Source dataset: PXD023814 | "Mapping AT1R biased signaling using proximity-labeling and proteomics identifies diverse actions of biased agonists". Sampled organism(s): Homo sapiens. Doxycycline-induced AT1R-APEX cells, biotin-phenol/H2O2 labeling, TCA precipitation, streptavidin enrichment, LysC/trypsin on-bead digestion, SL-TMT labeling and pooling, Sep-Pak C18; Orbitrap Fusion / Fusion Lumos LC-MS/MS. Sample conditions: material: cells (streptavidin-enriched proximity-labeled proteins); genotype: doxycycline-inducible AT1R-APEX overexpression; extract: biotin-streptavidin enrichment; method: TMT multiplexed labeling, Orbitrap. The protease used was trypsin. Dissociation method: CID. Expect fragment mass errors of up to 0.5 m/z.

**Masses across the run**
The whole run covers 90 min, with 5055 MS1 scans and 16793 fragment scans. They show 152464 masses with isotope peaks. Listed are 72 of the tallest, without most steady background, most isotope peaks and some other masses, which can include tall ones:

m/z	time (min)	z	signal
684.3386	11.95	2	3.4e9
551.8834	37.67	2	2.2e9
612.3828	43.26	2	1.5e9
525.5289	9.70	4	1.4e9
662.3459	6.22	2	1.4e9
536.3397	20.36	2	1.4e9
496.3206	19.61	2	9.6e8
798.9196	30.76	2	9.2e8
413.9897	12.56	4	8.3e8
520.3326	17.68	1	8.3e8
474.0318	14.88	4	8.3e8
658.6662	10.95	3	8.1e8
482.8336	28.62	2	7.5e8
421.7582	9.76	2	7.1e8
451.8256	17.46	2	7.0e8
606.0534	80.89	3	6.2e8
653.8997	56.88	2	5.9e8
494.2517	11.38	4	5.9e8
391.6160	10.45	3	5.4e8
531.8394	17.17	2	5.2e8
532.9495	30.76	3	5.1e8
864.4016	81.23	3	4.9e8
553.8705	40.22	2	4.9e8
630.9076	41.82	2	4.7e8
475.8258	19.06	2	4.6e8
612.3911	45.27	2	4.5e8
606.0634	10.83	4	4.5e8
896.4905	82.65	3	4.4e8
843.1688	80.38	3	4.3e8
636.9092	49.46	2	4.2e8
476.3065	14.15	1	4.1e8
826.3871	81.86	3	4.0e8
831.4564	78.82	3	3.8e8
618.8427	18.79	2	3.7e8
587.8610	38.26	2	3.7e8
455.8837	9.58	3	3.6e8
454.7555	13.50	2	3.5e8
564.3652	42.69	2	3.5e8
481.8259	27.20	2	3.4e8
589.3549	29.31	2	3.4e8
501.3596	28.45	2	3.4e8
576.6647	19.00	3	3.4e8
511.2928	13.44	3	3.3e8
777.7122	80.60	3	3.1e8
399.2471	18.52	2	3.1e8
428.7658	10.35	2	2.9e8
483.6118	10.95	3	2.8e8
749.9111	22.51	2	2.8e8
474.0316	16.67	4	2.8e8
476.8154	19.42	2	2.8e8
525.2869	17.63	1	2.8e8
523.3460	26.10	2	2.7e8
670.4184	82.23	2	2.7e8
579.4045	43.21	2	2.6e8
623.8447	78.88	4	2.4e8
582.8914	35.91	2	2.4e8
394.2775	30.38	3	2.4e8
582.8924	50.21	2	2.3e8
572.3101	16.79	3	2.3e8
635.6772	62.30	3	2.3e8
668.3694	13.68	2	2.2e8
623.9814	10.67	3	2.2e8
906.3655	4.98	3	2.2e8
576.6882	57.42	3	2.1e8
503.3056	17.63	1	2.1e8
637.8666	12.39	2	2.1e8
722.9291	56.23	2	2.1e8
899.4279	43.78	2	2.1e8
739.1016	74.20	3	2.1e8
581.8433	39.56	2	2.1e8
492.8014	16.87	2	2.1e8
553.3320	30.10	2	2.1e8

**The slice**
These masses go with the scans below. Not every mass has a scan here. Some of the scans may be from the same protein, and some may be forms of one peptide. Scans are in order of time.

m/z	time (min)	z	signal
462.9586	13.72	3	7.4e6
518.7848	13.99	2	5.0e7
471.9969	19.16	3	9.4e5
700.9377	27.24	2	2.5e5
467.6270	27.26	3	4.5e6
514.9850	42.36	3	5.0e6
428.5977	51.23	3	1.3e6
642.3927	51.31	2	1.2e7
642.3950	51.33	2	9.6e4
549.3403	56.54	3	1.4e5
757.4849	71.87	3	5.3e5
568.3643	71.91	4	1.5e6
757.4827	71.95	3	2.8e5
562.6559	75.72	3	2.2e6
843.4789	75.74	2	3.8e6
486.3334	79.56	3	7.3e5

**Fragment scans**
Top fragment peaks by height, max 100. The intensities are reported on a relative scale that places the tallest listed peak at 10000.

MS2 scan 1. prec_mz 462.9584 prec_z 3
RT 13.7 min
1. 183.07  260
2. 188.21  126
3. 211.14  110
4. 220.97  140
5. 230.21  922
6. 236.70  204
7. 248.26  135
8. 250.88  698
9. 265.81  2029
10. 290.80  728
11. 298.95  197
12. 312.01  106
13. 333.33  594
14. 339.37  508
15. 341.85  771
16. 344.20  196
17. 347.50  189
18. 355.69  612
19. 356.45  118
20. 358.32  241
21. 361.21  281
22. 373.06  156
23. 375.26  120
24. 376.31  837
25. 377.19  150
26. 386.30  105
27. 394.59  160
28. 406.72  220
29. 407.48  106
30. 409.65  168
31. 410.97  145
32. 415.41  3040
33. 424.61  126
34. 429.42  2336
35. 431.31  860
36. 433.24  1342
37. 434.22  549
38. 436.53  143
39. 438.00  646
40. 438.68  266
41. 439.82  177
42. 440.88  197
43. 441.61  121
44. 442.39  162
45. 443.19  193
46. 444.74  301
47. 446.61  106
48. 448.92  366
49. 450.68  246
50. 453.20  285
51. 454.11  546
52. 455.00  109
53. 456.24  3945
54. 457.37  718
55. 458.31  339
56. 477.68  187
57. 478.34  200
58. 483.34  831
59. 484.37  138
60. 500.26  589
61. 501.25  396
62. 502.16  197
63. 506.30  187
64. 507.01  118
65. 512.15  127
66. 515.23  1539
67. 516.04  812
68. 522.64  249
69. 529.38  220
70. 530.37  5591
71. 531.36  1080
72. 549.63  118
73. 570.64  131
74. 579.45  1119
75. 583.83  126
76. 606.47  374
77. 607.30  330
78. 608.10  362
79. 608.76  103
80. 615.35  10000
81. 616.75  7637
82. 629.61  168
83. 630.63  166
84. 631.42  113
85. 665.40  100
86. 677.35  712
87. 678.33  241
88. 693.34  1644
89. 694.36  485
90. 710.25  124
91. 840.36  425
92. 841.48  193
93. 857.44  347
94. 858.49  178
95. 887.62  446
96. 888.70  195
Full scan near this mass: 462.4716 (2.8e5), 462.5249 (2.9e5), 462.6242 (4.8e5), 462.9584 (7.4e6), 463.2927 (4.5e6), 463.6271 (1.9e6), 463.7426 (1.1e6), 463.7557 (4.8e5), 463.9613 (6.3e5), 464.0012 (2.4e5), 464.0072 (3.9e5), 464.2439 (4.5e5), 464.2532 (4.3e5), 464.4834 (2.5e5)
Ranking:
1. (+229.16)-NRPIFPGK(+229.16) - 0.99
Assigned peaks: y(3) 530.37, y(2)-H2O 415.41, b(5)²⁺ 429.42, y(3)²⁺ 265.81, b(4)-NH3 693.34, y(2) 433.24, b(3)-H2O 579.45, y(3) M+1 531.36, y(1) 376.31, b(2)-NH3 483.34, y(4) 677.35, b(4)²⁺ 355.69, b(2) 500.26, y(2) M+1 434.22, y(4)²⁺ 339.37, b(4)-NH3 M+1 694.36, y(6) 887.62, b(5) 857.44, y(4) M+1 678.33, y(6) M+1 888.70, b(5) M+1 858.49, y(1) M+1 377.19, b(2)-NH3 M+1 484.37

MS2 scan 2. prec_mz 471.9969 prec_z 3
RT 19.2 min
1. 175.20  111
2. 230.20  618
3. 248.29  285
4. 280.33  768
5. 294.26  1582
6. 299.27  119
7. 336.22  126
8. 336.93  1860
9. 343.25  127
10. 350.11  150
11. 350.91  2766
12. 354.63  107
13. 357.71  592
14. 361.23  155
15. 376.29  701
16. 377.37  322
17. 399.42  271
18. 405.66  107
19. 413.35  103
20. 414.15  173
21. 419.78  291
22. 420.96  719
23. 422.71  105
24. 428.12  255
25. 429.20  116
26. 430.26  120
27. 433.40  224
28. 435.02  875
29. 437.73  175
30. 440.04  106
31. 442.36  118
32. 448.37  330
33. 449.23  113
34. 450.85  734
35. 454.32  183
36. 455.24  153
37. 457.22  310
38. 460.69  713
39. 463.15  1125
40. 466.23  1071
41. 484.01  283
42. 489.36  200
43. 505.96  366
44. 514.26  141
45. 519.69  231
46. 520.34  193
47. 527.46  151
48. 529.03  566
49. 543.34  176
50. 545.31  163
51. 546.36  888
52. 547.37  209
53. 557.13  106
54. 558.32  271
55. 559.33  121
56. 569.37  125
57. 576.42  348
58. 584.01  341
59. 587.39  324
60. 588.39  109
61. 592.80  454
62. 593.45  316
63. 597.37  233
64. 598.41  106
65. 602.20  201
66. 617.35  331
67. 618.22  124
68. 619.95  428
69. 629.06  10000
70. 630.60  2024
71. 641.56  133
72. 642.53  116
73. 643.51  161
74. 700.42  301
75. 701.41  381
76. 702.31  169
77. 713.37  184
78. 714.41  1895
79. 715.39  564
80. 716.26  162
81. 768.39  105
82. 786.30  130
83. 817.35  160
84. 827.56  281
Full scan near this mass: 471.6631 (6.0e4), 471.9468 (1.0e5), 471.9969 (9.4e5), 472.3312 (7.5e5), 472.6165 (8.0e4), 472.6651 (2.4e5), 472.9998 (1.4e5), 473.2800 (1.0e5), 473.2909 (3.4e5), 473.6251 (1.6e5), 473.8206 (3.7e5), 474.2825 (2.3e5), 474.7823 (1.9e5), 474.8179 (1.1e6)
Ranking:
1. (+229.16)-K(+229.16)LPAGIK(+229.16) - 0.99
Assigned peaks: b(2)²⁺ 350.91, y(5) 714.41, b(1)²⁺ 294.26, b(5)²⁺ 463.15, p-H2O³⁺ 466.23, y(3) 546.36, b(4)²⁺ 435.02, y(1) 376.29, y(5)²⁺ 357.71, y(5) M+1 715.39, y(4) 617.35, b(1) 587.39, b(2) 700.42, y(6) 827.56, y(3) M+1 547.37, y(2) 489.36, y(4) M+1 618.22, b(1) M+1 588.39

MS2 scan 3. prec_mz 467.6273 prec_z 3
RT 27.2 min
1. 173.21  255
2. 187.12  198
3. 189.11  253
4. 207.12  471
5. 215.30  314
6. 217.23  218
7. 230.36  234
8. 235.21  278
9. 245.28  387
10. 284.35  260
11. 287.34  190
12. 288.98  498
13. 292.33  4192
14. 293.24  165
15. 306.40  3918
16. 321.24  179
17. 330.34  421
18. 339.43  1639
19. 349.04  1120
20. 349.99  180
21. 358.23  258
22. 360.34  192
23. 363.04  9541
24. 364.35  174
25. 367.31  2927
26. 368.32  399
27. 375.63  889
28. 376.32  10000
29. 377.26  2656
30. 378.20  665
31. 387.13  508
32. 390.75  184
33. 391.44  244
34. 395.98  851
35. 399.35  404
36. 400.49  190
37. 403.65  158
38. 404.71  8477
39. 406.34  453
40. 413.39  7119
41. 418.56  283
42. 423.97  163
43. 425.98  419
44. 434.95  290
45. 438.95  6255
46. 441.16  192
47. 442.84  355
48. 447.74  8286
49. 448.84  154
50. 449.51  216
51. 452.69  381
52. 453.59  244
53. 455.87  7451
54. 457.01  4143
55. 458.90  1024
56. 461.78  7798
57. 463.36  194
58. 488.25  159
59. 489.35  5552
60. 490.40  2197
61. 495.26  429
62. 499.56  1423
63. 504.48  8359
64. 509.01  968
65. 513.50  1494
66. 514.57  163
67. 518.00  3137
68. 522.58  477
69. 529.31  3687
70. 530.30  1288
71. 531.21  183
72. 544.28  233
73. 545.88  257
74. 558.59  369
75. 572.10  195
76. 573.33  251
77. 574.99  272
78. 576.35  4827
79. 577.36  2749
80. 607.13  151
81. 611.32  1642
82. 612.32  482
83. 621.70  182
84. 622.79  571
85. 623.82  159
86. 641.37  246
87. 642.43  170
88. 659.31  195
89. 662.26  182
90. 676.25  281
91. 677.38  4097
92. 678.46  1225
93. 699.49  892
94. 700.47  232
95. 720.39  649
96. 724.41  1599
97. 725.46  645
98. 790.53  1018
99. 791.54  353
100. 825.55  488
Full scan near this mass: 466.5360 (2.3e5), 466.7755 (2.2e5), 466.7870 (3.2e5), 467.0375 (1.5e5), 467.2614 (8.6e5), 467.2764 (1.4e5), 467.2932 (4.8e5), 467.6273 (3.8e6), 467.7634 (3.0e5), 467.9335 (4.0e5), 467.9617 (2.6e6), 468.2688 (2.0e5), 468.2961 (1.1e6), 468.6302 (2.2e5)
Ranking:
1. (+229.16)-HPFLTSLK(+229.16) - 0.98
Assigned peaks: y(1) 376.32, b(4)²⁺ 363.04, b(6)-H2O²⁺ 447.74, p-H2O³⁺ 461.78, b(5)²⁺ 413.39, y(2) 489.35, y(3) 576.35, y(4) 677.38, b(3)²⁺ 306.40, y(7)²⁺ 518.00, b(1) 367.31, y(1) M+1 377.26, y(2) M+1 490.40, b(3) 611.32, y(4)²⁺ 339.43, b(4) 724.41, b(7)²⁺ 513.50, y(4) M+1 678.46, y(5) 790.53, y(7)-H2O²⁺ 509.01, y(5)²⁺ 395.98, b(4) M+1 725.46, b(5) 825.55, b(3) M+1 612.32, b(1) M+1 368.32, y(5) M+1 791.54, y(1)-H2O 358.23

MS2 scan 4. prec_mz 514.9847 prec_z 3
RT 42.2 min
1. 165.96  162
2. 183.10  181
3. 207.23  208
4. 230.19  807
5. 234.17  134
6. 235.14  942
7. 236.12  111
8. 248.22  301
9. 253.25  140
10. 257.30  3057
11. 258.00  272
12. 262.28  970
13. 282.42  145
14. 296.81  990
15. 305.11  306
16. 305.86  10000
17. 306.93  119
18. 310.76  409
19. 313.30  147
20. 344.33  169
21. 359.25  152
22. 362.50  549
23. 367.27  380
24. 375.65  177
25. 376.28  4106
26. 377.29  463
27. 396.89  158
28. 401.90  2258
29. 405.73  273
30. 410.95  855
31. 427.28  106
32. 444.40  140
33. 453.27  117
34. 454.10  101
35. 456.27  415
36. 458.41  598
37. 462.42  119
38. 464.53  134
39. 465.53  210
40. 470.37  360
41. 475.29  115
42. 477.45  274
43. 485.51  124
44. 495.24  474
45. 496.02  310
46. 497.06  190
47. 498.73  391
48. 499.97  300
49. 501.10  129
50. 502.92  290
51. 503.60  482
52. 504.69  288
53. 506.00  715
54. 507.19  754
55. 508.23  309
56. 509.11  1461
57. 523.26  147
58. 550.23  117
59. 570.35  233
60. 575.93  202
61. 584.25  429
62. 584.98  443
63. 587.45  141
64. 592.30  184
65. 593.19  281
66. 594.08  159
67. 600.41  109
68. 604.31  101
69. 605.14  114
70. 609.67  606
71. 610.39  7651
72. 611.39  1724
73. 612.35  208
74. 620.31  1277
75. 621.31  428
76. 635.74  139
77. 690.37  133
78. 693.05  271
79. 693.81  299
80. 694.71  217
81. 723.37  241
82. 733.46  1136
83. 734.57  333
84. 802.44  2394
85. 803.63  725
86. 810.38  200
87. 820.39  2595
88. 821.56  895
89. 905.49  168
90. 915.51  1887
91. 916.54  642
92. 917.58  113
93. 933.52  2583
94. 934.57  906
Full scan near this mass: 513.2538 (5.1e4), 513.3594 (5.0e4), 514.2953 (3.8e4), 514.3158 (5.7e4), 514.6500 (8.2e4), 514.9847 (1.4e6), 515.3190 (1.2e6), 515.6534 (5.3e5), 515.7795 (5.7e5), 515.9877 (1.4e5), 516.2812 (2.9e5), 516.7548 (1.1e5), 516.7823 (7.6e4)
Ranking:
1. (+229.16)-NYLLSLPHK(+229.16) - 0.99
Assigned peaks: y(3)²⁺ 305.86, y(3) 610.39, y(1) 376.28, y(2)²⁺ 257.30, b(5) 820.39, b(6) 933.52, b(5)-H2O 802.44, b(5)-H2O²⁺ 401.90, b(6)-H2O 915.51, y(3) M+1 611.39, p-H2O³⁺ 509.11, b(3) 620.31, b(4) 733.46, b(6) M+1 934.57, b(5) M+1 821.56, b(5)²⁺ 410.95, b(2) 507.19, b(5)-H2O M+1 803.63, y(2)-H2O 495.24, y(1) M+1 377.29, b(3) M+1 621.31, b(4)²⁺ 367.27, b(4) M+1 734.57, b(2) M+1 508.23, y(5)²⁺ 405.73, y(4) 723.37, y(5) 810.38

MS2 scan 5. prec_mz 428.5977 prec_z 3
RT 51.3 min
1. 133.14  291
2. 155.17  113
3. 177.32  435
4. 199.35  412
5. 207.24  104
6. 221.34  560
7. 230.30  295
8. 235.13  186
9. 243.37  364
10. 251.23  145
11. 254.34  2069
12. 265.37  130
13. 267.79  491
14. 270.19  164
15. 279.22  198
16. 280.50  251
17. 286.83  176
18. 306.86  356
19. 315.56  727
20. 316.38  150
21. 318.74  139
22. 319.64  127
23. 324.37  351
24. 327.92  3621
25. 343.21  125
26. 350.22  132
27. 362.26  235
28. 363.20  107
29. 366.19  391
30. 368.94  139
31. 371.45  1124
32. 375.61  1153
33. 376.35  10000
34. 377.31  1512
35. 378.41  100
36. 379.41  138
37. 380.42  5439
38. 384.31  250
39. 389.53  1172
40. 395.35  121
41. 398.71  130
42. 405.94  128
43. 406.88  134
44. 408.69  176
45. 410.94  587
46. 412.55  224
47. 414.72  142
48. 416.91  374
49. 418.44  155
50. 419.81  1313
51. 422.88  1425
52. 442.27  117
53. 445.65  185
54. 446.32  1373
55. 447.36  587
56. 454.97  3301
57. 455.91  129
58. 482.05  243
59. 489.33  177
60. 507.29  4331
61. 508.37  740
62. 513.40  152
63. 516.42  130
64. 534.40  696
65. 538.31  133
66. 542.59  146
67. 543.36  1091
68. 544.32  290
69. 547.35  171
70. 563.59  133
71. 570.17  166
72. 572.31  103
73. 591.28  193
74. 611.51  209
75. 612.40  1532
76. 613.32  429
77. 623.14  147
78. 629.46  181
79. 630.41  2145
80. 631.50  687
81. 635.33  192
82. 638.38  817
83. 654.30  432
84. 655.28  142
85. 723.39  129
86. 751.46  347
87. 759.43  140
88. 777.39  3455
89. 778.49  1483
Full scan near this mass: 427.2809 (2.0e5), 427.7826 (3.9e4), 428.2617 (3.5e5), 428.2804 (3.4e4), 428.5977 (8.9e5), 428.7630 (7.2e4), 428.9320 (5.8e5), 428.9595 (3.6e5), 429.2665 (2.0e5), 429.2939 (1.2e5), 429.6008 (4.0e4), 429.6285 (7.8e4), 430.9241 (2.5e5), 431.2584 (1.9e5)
Ranking:
1. (+229.16)-VTISFMK(+229.16) - 0.90
Assigned peaks: y(1) 376.35, b(5)-H2O²⁺ 380.42, y(2) 507.29, y(3)²⁺ 327.92, b(5) 777.39, b(6)²⁺ 454.97, b(4) 630.41, y(2)²⁺ 254.34, b(4)-H2O 612.40, y(1) M+1 377.31, b(5) M+1 778.49, p-H2O³⁺ 422.88, b(5)²⁺ 389.53, y(4)²⁺ 371.45, b(3) 543.36, y(2) M+1 508.37, b(4) M+1 631.50, y(3) 654.30, b(4)-H2O M+1 613.32, b(3) M+1 544.32, y(3) M+1 655.28

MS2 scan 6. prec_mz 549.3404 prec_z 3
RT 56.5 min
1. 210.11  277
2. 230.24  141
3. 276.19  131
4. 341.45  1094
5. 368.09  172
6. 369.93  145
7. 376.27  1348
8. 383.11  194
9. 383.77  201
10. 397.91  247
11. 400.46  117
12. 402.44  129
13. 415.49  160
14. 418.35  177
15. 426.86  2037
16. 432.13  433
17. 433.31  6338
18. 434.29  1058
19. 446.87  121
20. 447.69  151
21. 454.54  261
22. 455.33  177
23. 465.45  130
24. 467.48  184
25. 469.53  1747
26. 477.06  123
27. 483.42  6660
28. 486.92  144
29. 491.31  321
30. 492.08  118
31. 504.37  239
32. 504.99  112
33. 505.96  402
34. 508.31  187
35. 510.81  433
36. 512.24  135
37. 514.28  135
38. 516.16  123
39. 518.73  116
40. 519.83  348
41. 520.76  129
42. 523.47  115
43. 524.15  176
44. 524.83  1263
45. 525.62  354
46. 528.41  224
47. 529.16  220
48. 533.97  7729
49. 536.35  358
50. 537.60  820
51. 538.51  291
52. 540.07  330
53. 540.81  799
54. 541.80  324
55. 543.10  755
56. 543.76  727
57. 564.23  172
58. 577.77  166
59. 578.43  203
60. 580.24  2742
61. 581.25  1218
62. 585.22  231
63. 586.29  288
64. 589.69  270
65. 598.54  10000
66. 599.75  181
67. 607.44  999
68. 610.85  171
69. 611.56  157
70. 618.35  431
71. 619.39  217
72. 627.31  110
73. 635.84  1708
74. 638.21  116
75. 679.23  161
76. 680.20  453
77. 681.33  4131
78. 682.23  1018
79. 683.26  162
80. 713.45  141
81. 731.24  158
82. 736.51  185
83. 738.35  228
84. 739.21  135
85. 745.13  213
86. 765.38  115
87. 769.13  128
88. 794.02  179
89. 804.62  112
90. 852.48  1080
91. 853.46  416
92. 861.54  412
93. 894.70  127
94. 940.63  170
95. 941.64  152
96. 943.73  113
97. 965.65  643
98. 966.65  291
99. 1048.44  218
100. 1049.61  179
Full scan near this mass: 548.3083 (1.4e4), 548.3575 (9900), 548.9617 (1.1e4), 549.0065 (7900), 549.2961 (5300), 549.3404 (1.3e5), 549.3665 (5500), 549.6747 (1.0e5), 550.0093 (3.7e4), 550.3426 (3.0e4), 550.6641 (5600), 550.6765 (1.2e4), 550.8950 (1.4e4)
Ranking:
1. (+229.16)-PAIVQNITFGK(+229.16) - 0.99
Assigned peaks: b(9)-H2O²⁺ 598.54, b(8)²⁺ 533.97, b(7)²⁺ or a(3) 483.42, y(2) 433.31, y(4) 681.33, y(3) 580.24, b(6)²⁺ 426.86, b(10)²⁺ 635.84, y(1) 376.27, b(8)-H2O²⁺ 524.83, y(3) M+1 581.25, y(4)²⁺ 341.45, b(6) 852.48, y(2) M+1 434.29, y(4) M+1 682.23, b(9)²⁺ 607.44, b(7) 965.65, b(6) M+1 853.46, b(7) M+1 966.65, y(5)²⁺ 397.91, b(5) 738.35, b(5) M+1 739.21

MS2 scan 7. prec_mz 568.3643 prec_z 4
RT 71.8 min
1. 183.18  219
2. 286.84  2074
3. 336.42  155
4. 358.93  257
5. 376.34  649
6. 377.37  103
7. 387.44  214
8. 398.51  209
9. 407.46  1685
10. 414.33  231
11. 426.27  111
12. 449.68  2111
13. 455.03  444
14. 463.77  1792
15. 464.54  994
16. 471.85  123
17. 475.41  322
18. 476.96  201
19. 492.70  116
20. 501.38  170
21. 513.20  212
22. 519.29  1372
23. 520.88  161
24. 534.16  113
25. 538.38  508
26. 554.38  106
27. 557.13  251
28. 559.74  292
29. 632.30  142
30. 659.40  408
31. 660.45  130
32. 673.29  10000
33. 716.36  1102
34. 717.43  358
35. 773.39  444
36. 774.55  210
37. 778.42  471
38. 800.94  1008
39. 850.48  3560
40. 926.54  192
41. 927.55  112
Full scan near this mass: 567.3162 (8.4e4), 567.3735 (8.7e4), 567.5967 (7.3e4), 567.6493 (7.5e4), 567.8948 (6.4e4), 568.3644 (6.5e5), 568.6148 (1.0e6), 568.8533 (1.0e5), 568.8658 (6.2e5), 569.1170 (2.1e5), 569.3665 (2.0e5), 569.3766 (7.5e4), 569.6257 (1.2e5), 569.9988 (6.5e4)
Ranking:
1. (+229.16)-ALSSAGPIPIRPPIVPVK(+229.16) - 0.99
Assigned peaks: y(10)²⁺ 673.29, b(15)²⁺ 850.48, y(3)²⁺ 286.84, b(8)²⁺ 463.77, b(7)²⁺ 407.46, y(12)³⁺ 519.29, b(6) 716.36, b(14)²⁺ 800.94, y(1) 376.34, b(5) 659.40, b(6) M+1 717.43, y(2) 475.41, b(2) 414.33, b(8) 926.54, b(3) 501.38, b(5) M+1 660.45, b(8) M+1 927.55, y(1) M+1 377.37

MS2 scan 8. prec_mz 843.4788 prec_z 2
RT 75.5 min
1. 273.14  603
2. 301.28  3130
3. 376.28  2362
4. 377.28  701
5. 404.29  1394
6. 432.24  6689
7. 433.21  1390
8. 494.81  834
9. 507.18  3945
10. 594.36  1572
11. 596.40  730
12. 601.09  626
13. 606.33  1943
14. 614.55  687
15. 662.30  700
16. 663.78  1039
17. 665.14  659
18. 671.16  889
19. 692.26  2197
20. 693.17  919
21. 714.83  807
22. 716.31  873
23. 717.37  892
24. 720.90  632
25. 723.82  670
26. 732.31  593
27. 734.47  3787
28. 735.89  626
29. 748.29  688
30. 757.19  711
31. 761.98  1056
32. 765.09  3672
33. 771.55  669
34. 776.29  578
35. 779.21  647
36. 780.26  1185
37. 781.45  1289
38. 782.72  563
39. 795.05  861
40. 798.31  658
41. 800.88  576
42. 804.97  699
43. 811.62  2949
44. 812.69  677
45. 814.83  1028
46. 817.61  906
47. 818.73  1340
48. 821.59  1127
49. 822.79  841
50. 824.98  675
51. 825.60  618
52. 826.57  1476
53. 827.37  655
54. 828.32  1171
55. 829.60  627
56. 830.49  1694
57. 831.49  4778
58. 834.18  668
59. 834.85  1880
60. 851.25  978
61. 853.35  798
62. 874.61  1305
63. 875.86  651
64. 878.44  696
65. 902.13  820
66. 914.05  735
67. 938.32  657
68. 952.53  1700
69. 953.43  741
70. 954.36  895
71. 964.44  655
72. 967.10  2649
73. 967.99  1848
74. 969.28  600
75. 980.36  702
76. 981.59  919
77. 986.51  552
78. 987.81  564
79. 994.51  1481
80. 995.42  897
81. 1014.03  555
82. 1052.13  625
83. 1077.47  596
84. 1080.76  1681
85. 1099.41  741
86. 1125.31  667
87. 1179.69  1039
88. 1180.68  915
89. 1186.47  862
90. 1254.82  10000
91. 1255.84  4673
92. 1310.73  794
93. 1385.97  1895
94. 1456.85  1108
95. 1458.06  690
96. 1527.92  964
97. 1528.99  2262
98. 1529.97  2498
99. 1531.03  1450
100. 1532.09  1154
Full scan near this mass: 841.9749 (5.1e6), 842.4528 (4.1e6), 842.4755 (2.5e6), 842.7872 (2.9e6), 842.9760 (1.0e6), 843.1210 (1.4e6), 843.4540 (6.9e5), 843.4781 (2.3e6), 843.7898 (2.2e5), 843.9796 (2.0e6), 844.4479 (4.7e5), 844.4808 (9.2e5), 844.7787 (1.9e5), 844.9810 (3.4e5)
Ranking:
1. (+229.16)-AMPYFIQVMK(+229.16) - 0.99
Assigned peaks: y(8) 1254.82, b(2) 432.24, y(8) M+1 1255.84, y(2) 507.18, y(4) 734.47, b(1) 301.28, y(1) 376.28, b(4) 692.26, y(3) 606.33, y(9) 1385.97, b(6) 952.53, y(5)-NH3 830.49, b(7) 1080.76, y(6) 994.51, a(2) 404.29, b(2) M+1 433.21, b(8) 1179.69, b(4) M+1 693.17, b(8) M+1 1180.68, y(6) M+1 995.42, y(4)-NH3 717.37, y(4)-H2O 716.31, b(9) 1310.73, b(6) M+1 953.43, y(1) M+1 377.28, y(5)-H2O 829.60, a(1) 273.14

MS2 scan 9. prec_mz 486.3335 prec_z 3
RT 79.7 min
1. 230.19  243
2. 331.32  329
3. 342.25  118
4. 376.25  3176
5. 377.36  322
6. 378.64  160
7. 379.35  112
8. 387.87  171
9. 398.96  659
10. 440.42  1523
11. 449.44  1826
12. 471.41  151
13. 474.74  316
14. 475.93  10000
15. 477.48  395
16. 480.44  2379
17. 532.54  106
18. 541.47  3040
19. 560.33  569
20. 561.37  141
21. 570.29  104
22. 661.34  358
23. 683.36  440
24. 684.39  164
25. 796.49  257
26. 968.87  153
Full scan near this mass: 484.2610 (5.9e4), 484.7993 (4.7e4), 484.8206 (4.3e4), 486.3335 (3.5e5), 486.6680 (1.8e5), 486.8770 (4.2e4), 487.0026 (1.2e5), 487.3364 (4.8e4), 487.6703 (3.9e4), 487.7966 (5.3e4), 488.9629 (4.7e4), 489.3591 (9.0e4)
Ranking:
1. (+229.16)-NLLILTAIK(+229.16) - 0.99
Assigned peaks: b(7)-H2O²⁺ 475.93, y(1) 376.25, b(8)²⁺ 541.47, p-H2O³⁺ 480.44, b(6)²⁺ 449.44, b(6)-H2O²⁺ 440.42, b(5)²⁺ 398.96, y(3) 560.33, b(4) 683.36, y(4) 661.34, y(4)²⁺ 331.32, y(1) M+1 377.36, b(5) 796.49, b(4) M+1 684.39, y(3) M+1 561.37, b(3) 570.29

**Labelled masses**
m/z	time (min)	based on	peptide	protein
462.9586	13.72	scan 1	(+229.16)-NRPIFPGK(+229.16)	MAPK1 (or a close relative)
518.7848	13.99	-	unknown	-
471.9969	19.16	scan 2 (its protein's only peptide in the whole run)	(+229.16)-K(+229.16)LPAGIK(+229.16)	ABCA5 (rests on one peptide)
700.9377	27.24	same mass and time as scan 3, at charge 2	(+229.16)-HPFLTSLK(+229.16)	AKT3
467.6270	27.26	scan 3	(+229.16)-HPFLTSLK(+229.16)	AKT3
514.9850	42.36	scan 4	(+229.16)-NYLLSLPHK(+229.16)	MAPK1
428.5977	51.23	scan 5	(+229.16)-VTISFMK(+229.16)	PPP5C
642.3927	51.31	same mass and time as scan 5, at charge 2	(+229.16)-VTISFMK(+229.16)	PPP5C
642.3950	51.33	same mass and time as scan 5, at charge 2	(+229.16)-VTISFMK(+229.16)	PPP5C
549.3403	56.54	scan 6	(+229.16)-PAIVQNITFGK(+229.16)	MKLN1
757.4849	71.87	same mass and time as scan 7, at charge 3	(+229.16)-ALSSAGPIPIRPPIVPVK(+229.16)	MTSS2
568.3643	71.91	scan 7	(+229.16)-ALSSAGPIPIRPPIVPVK(+229.16)	MTSS2
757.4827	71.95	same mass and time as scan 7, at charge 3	(+229.16)-ALSSAGPIPIRPPIVPVK(+229.16)	MTSS2
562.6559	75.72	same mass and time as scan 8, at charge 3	(+229.16)-AMPYFIQVMK(+229.16)	CLTC
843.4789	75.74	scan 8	(+229.16)-AMPYFIQVMK(+229.16)	CLTC
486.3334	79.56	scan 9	(+229.16)-NLLILTAIK(+229.16)	CLTC (or a close relative)

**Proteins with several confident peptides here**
- Scans 1 and 4: 2 peptides of Mitogen-activated protein kinase 1 (MAPK1, P28482). These scans cover residues 224-231 and 262-270 of its 360 residues. 1 of the peptides could also come from a close relative.
- Scans 8 and 9: 2 peptides of Clathrin heavy chain 1 (CLTC, Q00610). These scans cover residues 1026-1034 and 1595-1604 of its 1675 residues. 1 of the peptides could also come from a close relative.